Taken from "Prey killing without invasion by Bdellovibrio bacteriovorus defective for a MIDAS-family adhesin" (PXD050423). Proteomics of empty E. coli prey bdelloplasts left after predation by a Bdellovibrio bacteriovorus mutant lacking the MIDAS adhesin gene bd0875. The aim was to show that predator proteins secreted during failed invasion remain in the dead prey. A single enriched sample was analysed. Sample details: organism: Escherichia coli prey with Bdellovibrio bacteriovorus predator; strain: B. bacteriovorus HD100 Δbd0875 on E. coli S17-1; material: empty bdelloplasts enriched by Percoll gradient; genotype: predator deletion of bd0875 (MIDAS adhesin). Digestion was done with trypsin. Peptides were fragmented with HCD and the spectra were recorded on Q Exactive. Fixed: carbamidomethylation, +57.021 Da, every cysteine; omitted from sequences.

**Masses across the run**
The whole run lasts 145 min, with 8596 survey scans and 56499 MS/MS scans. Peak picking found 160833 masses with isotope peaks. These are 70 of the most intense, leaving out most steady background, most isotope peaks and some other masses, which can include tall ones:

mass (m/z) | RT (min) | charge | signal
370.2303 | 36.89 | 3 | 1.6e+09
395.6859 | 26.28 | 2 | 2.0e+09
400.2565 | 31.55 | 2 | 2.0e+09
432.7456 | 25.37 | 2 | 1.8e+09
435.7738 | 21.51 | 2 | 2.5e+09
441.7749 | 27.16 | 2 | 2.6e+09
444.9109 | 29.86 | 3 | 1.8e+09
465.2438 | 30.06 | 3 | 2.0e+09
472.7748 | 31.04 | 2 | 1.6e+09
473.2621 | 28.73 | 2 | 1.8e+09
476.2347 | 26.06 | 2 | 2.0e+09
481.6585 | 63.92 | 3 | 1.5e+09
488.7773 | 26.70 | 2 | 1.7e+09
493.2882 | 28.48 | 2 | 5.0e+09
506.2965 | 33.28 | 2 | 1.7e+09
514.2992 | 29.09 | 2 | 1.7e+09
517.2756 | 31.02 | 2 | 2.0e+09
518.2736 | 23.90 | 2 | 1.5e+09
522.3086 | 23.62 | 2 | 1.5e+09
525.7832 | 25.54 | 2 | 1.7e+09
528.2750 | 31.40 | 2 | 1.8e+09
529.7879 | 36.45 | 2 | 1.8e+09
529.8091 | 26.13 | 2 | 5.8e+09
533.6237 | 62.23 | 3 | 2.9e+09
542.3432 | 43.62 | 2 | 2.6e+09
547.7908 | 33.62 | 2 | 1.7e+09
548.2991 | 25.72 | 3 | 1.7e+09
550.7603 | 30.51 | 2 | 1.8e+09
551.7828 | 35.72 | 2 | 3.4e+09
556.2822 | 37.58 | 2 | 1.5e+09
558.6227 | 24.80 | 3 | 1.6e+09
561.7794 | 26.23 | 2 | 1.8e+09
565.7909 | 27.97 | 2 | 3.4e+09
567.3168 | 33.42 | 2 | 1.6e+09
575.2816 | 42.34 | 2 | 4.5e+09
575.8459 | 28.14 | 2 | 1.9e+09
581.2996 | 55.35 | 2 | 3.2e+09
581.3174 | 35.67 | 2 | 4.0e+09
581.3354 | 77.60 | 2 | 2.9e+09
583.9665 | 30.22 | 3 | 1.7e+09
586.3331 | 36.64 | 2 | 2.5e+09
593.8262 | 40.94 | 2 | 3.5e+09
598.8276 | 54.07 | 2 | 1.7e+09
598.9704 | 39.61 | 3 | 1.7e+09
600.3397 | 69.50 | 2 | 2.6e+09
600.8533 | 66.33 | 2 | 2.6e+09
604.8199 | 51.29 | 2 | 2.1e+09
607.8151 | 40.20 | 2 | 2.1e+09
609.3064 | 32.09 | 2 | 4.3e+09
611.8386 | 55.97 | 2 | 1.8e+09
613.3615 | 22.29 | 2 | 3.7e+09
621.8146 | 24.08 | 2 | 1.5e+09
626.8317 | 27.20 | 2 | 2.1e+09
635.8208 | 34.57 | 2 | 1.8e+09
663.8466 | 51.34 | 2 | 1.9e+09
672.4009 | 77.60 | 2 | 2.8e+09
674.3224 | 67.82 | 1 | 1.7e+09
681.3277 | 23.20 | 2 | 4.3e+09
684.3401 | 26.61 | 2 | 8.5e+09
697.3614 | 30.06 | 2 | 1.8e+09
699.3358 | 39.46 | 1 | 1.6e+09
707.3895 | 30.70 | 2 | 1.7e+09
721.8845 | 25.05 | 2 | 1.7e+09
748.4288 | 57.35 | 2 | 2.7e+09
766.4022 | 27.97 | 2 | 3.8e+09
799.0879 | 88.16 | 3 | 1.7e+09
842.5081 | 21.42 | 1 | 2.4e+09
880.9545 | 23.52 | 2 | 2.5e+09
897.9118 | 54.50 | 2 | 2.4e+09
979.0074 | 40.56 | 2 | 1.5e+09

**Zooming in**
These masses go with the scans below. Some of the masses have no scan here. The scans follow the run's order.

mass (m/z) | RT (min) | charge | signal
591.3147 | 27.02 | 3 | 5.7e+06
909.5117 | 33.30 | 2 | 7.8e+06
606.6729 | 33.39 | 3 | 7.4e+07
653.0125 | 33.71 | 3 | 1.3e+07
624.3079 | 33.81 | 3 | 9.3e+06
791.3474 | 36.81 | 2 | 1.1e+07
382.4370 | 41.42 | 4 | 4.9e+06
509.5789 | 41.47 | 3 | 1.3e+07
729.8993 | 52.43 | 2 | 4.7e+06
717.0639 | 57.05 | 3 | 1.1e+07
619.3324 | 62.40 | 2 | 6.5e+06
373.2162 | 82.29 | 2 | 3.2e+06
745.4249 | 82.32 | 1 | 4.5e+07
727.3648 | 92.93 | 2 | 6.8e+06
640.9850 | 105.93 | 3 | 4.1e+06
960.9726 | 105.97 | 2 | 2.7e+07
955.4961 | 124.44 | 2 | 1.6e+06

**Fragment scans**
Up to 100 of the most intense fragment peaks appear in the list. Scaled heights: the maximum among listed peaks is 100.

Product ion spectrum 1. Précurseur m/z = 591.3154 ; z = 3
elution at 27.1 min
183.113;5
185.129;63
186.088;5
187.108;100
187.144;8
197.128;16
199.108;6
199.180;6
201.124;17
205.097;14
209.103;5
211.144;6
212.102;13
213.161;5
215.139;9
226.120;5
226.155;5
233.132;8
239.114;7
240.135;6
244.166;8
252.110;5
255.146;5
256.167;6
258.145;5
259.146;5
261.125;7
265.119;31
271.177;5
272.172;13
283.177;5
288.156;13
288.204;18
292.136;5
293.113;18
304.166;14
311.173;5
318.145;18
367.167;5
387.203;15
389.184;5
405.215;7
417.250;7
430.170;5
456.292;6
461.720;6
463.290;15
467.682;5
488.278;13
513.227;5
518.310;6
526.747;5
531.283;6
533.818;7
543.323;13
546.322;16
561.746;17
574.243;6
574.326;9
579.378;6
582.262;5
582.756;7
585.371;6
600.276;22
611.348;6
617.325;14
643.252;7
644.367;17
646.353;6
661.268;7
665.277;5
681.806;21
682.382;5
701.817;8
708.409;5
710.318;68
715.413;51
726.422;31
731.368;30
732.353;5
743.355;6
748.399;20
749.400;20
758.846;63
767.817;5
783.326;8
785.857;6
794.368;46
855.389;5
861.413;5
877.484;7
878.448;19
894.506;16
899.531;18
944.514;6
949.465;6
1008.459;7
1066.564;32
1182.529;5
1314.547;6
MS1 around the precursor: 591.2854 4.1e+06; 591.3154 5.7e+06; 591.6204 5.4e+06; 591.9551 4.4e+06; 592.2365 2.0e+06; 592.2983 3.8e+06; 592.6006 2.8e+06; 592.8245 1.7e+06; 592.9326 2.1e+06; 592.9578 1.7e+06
Candidate peptides:
- KGPVTVSGPAFNEALER	90%
Peak labels: {"b8+": 726.422, "y6+": 731.368, "y7+": 878.448, "b10+": 894.506, "y2+": 304.166, "y5+": 617.325, "y4+": 488.278, "b10-NH3+": 877.484, "y3+": 417.250, "y8+": 949.465, "b3+": 283.177, "y7-NH3+": 861.413, "b8-H2O+": 708.409, "b4-NH3++": 183.113}

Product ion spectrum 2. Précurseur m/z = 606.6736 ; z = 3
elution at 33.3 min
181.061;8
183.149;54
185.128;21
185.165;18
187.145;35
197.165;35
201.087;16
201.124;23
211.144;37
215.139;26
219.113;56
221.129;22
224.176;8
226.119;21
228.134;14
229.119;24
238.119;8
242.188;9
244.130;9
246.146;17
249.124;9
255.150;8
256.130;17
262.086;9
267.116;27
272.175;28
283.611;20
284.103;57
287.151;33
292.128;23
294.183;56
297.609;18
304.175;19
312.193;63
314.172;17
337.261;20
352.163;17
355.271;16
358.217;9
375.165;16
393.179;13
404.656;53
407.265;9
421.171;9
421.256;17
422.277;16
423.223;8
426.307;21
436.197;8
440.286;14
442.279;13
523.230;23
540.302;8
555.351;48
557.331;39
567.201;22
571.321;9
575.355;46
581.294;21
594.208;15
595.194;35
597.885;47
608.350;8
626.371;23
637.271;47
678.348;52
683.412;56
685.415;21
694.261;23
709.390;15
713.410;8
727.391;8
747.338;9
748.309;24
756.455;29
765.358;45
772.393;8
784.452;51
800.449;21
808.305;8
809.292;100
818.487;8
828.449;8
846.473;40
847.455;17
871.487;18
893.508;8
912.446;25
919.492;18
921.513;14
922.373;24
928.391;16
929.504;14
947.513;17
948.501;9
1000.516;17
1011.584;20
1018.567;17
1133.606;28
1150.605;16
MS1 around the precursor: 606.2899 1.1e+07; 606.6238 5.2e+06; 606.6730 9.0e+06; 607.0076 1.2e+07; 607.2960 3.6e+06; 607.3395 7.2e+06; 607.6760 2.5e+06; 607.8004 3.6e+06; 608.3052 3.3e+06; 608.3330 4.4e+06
Candidate peptides:
- KLLAEAGYTADKPLTIN	99%
Peak labels: {"b7+": 683.412, "b5+": 555.351, "b8+": 846.473, "y5+": 557.331, "b11+": 1133.606, "y2-NH3+": 229.119, "b4+": 426.307, "y7+": 800.449, "y6+": 685.415, "b3-H2O+": 337.261, "y8+": 871.487, "b10+": 1018.567, "b9+": 947.513, "y2+": 246.146, "b3+": 355.271, "b9-H2O+": 929.504, "y2-H2O+": 228.134, "b2+": 242.188, "y5-NH3+": 540.302, "b2-H2O+": 224.176, "b8-H2O+": 828.449}

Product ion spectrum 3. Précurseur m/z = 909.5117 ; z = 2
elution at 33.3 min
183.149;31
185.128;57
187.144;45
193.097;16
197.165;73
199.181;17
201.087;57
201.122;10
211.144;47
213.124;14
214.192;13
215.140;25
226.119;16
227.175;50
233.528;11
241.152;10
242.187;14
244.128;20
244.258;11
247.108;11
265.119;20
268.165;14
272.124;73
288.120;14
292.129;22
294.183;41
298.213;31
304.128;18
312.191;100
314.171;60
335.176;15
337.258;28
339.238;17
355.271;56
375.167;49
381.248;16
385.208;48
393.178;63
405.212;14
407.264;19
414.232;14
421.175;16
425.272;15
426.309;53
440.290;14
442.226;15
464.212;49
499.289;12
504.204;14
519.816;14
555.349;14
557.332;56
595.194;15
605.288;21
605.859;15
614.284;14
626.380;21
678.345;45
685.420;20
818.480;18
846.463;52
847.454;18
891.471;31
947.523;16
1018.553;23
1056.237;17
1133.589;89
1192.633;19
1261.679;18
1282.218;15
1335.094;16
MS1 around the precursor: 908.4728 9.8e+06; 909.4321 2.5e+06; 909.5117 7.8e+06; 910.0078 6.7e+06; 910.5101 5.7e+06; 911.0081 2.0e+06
Same neutral mass as scan 2, at another charge and at about the same time. Recurring here: that scan's b4+, b5+, b8+, b9+, b10+, b11+, y5+ and y6+.
Candidate peptides:
- KLLAEAGYTADKPLTIN	90%
Peak labels: {"int. PLT": 312.191, "b11+": 1133.589, "int. AEA": 272.124, "int. AGYT": 393.178, "int. LAE": 314.171, "y5+": 557.332, "b3+": 355.271, "b4+": 426.309, "b8+": 846.463, "int. LAEA": 385.208, "int. PLT-H2O": 294.183, "int. LLA": 298.213, "b3-H2O+": 337.258, "b10+": 1018.553, "int. AGY": 292.129, "b6+": 626.380, "y6+": 685.420, "y11+": 1192.633, "b12+": 1261.679, "a8+": 818.480, "int. KPL": 339.238, "b9+": 947.523, "int. EAGY": 421.175, "b5+": 555.349, "int. KPLT": 440.290, "b2+": 242.187, "int. TAD": 288.120, "a2+": 214.192}

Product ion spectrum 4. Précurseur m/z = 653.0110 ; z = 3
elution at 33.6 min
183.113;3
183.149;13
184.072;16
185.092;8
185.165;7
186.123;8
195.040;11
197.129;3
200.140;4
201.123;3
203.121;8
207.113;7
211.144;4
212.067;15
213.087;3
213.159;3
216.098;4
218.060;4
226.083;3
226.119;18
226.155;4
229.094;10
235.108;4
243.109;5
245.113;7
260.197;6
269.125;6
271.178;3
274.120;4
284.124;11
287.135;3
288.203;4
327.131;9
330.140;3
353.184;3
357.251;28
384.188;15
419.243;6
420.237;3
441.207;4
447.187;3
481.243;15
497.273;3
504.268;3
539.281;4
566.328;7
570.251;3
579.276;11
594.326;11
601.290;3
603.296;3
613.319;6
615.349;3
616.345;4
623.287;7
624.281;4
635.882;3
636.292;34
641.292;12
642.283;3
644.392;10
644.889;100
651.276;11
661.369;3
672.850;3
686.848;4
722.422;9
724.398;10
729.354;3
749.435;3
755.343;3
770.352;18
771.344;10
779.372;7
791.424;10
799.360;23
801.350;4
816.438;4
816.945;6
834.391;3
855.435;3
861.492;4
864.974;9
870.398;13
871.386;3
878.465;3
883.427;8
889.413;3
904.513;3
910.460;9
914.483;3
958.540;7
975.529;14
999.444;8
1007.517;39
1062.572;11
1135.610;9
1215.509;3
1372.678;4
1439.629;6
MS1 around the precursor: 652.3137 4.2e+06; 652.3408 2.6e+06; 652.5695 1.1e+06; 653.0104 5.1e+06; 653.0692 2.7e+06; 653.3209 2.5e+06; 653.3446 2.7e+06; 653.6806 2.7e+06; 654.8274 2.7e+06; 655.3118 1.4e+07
Candidate peptides:
- NNPPSAQIKPGEYGFPLK	45%
- NNPPSAQIKPGEYGFPIK	45%
Peak labels (best match): {"y9+": 1007.517, "y3+": 357.251, "b2-NH3+": 212.067, "y6+": 724.398, "b2+": 229.094, "y16++": 864.974, "y8+": 910.460, "y10+": 1135.610, "y2+": 260.197, "y15++ isotope": 816.945, "y11-NH3++": 616.345, "y15++": 816.438, "y9++": 504.268}

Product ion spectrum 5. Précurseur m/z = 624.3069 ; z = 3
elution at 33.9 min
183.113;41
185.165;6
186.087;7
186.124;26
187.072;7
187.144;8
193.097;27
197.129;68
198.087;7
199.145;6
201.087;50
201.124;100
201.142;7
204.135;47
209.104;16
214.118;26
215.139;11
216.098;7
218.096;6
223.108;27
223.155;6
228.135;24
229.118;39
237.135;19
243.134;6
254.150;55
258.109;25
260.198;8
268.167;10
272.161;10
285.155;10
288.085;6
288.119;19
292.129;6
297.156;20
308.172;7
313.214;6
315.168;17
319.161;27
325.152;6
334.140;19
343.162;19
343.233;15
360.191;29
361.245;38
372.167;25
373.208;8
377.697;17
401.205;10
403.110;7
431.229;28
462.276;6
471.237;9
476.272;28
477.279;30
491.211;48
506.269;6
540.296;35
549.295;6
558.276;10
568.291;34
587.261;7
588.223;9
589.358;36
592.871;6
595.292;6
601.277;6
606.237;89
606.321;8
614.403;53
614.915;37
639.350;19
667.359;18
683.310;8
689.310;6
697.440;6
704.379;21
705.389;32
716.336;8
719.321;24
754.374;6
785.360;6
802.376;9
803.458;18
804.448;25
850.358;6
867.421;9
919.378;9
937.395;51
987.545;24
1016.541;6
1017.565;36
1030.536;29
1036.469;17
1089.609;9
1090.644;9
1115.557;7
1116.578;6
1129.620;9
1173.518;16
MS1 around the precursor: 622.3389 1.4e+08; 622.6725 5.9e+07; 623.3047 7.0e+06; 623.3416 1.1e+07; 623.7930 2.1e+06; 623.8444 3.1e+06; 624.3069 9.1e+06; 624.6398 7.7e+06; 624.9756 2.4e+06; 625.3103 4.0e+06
Candidate peptides:
- APVPVYAHVSMIN(+0.98)GDDGK	99%
Peak labels: {"y6+": 606.237, "y9+": 937.395, "y5+": 491.211, "y2+": 204.135, "y3+": 319.161, "y2-H2O+": 186.124, "y7+": 719.321, "y10+": 1036.469, "y11+": 1173.518, "b3+": 268.167, "y9-H2O+": 919.378, "y6-H2O+": 588.223, "y15++": 802.376, "y11++": 587.261, "y8+": 850.358}

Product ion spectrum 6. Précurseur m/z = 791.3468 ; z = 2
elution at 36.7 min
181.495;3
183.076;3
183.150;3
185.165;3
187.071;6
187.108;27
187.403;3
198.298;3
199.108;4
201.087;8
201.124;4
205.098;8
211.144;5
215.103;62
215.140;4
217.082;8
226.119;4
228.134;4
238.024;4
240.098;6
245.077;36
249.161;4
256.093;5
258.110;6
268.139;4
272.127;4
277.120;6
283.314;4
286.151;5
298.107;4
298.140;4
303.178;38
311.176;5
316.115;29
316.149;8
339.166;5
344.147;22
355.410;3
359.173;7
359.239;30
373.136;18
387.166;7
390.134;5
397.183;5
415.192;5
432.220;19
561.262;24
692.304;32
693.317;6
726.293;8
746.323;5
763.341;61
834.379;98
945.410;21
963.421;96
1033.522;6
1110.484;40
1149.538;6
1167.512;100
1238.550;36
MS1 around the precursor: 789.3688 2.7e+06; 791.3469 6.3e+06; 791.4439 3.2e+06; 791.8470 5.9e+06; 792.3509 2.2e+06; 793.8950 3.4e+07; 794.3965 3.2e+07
Candidate peptides:
- VDEAGFEAAMEEQR	99%
Peak labels: {"y10+": 1167.512, "y7+": 834.379, "y8+": 963.421, "b2+": 215.103, "y6+": 763.341, "y9+": 1110.484, "y2+": 303.178, "int. DE": 245.077, "y11+": 1238.550, "y5+": 692.304, "int. DEA": 316.115, "a2+": 187.108, "y4+": 561.262, "b3+": 344.147, "y8-H2O+": 945.410, "y3+": 432.220, "int. DEAG": 373.136, "int. EA": 201.087, "int. GF": 205.098, "a3+": 316.149, "int. DE-CO": 217.082, "int. EQ": 258.110, "int. FE": 277.120, "int. EQ-H2O": 240.098, "int. MEE": 390.134, "y2-NH3+": 286.151, "y3-NH3+": 415.192, "int. EAA": 272.127, "int. EA-H2O": 183.076}

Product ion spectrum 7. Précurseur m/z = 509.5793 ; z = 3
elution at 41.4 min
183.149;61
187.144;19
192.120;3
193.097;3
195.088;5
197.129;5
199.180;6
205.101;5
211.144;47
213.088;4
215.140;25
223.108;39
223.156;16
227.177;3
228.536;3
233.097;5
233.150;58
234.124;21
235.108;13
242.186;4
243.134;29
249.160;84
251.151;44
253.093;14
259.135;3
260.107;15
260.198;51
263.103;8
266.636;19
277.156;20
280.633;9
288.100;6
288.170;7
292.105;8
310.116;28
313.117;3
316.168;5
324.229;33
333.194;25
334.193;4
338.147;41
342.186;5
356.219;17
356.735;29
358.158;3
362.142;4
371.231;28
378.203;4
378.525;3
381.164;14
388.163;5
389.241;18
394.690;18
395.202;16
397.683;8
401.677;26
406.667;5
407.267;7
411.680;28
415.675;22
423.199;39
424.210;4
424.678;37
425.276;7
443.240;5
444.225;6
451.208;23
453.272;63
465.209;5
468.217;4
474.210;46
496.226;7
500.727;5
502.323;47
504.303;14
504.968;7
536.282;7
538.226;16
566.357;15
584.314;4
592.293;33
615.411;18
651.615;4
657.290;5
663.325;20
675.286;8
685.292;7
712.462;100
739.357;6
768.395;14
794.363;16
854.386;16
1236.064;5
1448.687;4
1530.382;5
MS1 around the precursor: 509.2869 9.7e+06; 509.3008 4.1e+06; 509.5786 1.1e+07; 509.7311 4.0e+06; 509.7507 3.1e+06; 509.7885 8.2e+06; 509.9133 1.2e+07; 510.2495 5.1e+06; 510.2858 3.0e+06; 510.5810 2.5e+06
Candidate peptides:
- LHGDLHDFMQWK	90%
Peak labels: {"b2+": 251.151, "b4+": 423.199, "y4+": 592.293, "y2+": 333.194, "b7++": 394.690, "a2+": 223.156, "a4+": 395.202, "y6+": 854.386, "b5+": 536.282, "y7++": 496.226, "y3-NH3+": 444.225, "y5+": 739.357, "y2-NH3+": 316.168, "y3-H2O+": 443.240, "b8++": 468.217}
Likely co-fragmented peptide: SSMPIIELK, 2+, precursor 509.29. Ions: y2+ 260.198, y3+ 389.241, y4+ 502.323, y5+ 615.411, y6+ 712.462

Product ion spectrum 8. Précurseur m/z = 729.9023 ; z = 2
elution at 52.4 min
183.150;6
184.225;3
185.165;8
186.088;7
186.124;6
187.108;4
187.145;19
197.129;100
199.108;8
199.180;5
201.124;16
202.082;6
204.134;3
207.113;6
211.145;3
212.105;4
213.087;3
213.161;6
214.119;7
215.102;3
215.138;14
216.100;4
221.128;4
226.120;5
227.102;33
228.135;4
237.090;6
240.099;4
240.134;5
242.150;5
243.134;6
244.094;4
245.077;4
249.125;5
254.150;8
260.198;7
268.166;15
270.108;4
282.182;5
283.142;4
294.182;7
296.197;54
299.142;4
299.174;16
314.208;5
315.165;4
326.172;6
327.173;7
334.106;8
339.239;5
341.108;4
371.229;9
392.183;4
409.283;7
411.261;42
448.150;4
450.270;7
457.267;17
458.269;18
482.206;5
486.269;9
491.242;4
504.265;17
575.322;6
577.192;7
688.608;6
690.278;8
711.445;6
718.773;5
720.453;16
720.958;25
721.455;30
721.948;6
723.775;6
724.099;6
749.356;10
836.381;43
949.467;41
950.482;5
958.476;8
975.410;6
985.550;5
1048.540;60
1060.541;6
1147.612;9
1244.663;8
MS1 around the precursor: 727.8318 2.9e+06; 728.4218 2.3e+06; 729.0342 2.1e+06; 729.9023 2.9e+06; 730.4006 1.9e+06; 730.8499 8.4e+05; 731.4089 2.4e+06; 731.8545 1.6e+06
Candidate peptides:
- LTPVVISNMDEIK	90%
Peak labels: {"b2-H2O+": 197.129, "y9+": 1048.540, "int. PVV": 296.197, "y7+": 836.381, "b4+": 411.261, "y8+": 949.467, "a2+": 187.145, "y4+": 504.265, "int. IS": 201.124, "b2+": 215.138, "y6+": 749.356, "y3-H2O+": 371.229, "y10+": 1147.612, "int. TP": 199.108, "int. VI-CO": 185.165, "y11+": 1244.663, "y2+": 260.198, "b3-H2O+": 294.182, "int. PVVI": 409.283, "int. EI": 243.134, "int. SN": 202.082, "int. VI": 213.161, "int. DE": 245.077, "int. ISN": 315.165, "int. SNMD": 448.150}

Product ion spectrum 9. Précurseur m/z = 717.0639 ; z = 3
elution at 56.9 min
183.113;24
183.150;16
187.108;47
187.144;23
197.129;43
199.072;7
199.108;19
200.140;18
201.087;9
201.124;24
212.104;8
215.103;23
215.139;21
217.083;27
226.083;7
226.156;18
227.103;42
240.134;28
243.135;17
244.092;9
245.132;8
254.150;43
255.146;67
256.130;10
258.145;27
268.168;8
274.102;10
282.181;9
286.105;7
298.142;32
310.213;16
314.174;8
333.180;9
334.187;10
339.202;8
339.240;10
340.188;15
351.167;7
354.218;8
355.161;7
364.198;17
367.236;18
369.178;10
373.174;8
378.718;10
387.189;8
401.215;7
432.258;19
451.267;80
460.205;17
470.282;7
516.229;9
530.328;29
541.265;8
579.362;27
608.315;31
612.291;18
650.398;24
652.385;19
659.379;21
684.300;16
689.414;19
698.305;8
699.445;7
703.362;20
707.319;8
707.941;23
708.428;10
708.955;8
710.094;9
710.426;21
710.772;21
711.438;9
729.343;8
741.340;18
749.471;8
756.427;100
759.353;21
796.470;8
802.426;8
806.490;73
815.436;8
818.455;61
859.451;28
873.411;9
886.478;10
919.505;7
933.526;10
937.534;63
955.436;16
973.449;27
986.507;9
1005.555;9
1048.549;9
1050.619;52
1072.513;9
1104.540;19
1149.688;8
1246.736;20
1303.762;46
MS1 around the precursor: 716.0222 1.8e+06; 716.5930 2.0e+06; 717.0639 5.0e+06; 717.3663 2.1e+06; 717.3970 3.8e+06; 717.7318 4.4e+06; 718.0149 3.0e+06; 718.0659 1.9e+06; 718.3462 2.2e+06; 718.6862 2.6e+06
Candidate peptides:
- VSSSEGVTVGPVLMGVAKPVHV	99%
Peak labels: {"y4+": 451.267, "y8+": 806.490, "y2+": 255.146, "y9+": 937.534, "y10+": 1050.619, "b2+": 187.108, "y13+": 1303.762, "int. VGP": 254.150, "int. GVT-H2O": 240.134, "int. GVT": 258.145, "y5+": 579.362, "y6+": 650.398, "y12+": 1246.736, "y13++": 652.385, "int. GPVL": 367.236, "int. PVL": 310.213, "b3-H2O+": 256.130, "int. PVH": 334.187, "int. SEG": 274.102, "int. SEGV": 373.174, "int. EGVT": 387.189, "y3+": 354.218, "b8-H2O+": 729.343, "y7+": 749.471, "y11+": 1149.688}

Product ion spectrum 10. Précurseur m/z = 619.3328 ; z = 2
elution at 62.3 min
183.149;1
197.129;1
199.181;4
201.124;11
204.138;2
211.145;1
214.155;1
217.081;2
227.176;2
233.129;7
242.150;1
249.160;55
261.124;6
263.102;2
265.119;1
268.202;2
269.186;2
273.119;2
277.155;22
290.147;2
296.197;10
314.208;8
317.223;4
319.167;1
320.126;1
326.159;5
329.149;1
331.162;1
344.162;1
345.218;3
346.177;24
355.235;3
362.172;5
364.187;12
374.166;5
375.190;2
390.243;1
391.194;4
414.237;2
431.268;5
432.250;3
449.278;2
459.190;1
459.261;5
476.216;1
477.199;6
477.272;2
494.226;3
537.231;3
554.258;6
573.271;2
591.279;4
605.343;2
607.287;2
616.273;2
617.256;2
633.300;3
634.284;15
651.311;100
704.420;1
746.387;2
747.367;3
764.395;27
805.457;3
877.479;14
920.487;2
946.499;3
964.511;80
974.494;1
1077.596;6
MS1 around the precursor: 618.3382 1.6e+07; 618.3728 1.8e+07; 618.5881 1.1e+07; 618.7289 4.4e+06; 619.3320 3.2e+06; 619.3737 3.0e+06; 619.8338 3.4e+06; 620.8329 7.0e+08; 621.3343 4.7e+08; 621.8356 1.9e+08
Candidate peptides: unassigned

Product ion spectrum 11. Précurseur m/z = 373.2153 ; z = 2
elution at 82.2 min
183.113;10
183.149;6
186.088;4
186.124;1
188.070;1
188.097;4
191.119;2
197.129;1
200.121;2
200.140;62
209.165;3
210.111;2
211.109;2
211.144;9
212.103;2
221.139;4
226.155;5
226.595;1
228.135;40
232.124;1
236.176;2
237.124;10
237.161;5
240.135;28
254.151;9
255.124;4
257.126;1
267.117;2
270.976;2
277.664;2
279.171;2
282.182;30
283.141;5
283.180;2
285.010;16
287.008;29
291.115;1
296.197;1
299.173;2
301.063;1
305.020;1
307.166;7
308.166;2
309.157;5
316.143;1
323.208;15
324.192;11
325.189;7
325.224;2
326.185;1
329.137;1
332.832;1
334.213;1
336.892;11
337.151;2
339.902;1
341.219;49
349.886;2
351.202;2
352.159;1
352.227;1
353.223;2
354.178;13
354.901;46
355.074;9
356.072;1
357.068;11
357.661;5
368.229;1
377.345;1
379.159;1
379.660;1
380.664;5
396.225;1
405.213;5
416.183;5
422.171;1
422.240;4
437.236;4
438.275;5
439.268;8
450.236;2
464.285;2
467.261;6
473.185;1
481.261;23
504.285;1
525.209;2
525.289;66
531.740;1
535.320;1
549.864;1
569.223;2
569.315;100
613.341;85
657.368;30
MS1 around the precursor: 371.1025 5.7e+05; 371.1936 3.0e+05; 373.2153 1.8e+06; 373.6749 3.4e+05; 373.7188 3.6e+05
Candidate peptides:
- NLLPAAF	85%
Peak labels: {"a2+": 200.140, "b3+": 341.219, "b2+": 228.135, "int. LPA": 282.182, "int. PAA": 240.135, "b3-H2O+": 323.208, "b3-NH3+": 324.192, "y2+": 237.124, "y4+": 405.213, "b4+": 438.275, "b2-NH3+": 211.109}

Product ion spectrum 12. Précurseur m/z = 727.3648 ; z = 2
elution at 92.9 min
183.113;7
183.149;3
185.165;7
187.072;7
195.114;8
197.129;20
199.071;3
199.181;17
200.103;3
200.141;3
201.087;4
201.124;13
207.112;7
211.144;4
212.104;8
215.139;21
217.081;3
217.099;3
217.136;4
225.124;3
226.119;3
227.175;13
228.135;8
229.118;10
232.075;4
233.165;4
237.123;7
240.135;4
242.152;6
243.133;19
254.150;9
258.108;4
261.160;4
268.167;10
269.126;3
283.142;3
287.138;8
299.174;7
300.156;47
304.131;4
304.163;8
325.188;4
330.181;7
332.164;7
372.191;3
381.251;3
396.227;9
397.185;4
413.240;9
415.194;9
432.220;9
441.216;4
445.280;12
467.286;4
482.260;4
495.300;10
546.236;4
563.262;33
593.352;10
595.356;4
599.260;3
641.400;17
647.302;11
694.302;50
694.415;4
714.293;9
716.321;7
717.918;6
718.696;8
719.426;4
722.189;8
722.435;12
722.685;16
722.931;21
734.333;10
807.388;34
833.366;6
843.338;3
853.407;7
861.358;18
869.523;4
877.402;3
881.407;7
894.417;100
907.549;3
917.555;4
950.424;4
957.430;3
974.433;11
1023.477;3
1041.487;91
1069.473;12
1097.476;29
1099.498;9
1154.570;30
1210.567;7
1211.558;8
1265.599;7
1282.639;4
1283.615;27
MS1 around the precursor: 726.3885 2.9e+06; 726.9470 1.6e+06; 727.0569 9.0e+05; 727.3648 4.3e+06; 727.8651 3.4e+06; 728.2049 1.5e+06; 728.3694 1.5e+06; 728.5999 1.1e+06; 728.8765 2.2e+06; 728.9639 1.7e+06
Candidate peptides:
- AVELFSLMMQER	99%
Peak labels: {"y7+": 894.417, "y8+": 1041.487, "y5+": 694.302, "b3+": 300.156, "y6+": 807.388, "y4+": 563.262, "y9+": 1154.570, "y10+": 1283.615, "int. EL-CO": 215.139, "int. EL": 243.133, "int. SL": 201.124, "int. VE": 229.118, "y3+": 432.220, "y3-NH3+": 415.194, "b4+": 413.240, "y2+": 304.163, "y2-NH3+": 287.138, "int. SLM": 332.164, "int. SL-H2O": 183.113, "y10-H2O+": 1265.599, "int. LF-CO": 233.165, "int. QE": 258.108, "int. LF": 261.160, "y4-NH3+": 546.236, "y8-H2O+": 1023.477, "int. EL-H2O": 225.124}

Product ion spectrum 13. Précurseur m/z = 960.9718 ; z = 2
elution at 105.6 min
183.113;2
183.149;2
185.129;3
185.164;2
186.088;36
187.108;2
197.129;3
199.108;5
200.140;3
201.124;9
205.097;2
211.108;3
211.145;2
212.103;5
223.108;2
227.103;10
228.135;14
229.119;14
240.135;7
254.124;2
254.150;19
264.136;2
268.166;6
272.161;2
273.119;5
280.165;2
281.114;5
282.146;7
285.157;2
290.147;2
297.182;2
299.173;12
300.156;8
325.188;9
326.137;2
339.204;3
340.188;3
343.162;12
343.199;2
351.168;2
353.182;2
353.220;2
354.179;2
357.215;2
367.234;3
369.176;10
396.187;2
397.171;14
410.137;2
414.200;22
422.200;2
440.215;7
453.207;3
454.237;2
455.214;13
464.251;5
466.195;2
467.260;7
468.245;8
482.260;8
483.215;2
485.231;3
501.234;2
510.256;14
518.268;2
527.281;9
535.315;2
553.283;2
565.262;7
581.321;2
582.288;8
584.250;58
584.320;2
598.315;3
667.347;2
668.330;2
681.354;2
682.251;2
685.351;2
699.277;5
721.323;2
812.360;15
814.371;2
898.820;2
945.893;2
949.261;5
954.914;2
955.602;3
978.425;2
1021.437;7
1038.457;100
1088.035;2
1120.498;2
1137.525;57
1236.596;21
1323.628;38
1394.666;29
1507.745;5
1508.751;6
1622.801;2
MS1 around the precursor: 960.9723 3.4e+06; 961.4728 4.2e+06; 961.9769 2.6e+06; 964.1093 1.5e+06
Candidate peptides:
- ANLDLASVVPELDMYDR	99%
Peak labels: {"y8+": 1038.457, "y4+": 584.250, "y9+": 1137.525, "y11+": 1323.628, "b2+": 186.088, "y12+": 1394.666, "b4+": 414.200, "y10+": 1236.596, "int. LAS-H2O": 254.150, "y6+": 812.360, "int. LD": 229.119, "int. NL": 228.135, "b5-NH3+": 510.256, "b4-NH3+": 397.171, "int. PELD": 455.214, "b3+": 299.173, "int. NLD": 343.162, "int. PE": 227.103, "int. LD-CO": 201.124, "b5+": 527.281, "int. DLA": 300.156, "y8-NH3+": 1021.437, "b3-NH3+": 282.146, "y13+ isotope": 1508.751, "y13+": 1507.745, "y2-NH3+": 273.119, "y5+": 699.277, "int. PE-CO": 199.108, "int. LA": 185.129, "int. VP": 197.129, "int. NL-CO": 200.140, "y3+": 453.207, "int. PEL": 340.188, "b6+": 598.315, "b4-H2O+": 396.187, "y5-NH3+": 682.251, "y2+": 290.147, "b7+": 685.351, "int. ASVV": 357.215, "y9-NH3+": 1120.498, "int. SV": 187.108, "int. LAS": 272.161, "b7-H2O+": 667.347, "int. DMY": 410.137, "b7-NH3+": 668.330}

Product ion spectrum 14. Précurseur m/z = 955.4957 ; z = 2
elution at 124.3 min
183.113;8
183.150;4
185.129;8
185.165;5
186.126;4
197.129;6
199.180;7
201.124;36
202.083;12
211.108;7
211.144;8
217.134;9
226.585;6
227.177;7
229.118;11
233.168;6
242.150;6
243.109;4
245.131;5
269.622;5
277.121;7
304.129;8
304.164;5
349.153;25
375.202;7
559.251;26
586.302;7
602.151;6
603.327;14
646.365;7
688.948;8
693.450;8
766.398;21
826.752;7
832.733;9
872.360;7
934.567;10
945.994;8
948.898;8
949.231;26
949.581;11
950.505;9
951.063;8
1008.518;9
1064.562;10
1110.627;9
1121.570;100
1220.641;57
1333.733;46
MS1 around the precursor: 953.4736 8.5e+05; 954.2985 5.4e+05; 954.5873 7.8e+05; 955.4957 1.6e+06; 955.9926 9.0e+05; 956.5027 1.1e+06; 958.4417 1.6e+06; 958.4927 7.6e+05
Candidate peptides:
- EVANYLVGNALYWIER	75%
- EVSNFLVGNALYWIER	15%
Peak labels (best match): {"y9+": 1121.570, "y10+": 1220.641, "y11+": 1333.733, "a2+": 201.124, "b5-H2O+": 559.251, "int. ANY": 349.153, "y5+": 766.398, "y4+": 603.327, "b2+": 229.118, "y8+": 1064.562, "y7+": 950.505, "int. AL": 185.129, "y4-NH3+": 586.302, "b2-H2O+": 211.108, "y2+": 304.164, "int. GNA": 243.109}

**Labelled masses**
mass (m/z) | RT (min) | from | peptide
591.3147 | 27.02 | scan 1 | KGPVTVSGPAFNEALER
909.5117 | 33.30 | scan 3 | KLLAEAGYTADKPLTIN
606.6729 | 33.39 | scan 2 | KLLAEAGYTADKPLTIN
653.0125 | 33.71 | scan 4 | NNPPSAQIKPGEYGFPLK (I or L uncertain)
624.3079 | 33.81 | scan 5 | APVPVYAHVSMIN(+0.98)GDDGK
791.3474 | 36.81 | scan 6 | VDEAGFEAAMEEQR
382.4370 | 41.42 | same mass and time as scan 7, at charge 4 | LHGDLHDFMQWK
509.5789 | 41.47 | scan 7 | LHGDLHDFMQWK
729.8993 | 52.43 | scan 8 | LTPVVISNMDEIK
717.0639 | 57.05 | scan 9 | VSSSEGVTVGPVLMGVAKPVHV
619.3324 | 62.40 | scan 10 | not assigned
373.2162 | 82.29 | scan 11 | NLLPAAF
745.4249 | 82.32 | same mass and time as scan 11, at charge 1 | NLLPAAF
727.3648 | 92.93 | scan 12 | AVELFSLMMQER
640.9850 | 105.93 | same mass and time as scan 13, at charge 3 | ANLDLASVVPELDMYDR
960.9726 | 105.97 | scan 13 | ANLDLASVVPELDMYDR
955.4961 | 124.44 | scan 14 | EVANYLVGNALYWIER (uncertain)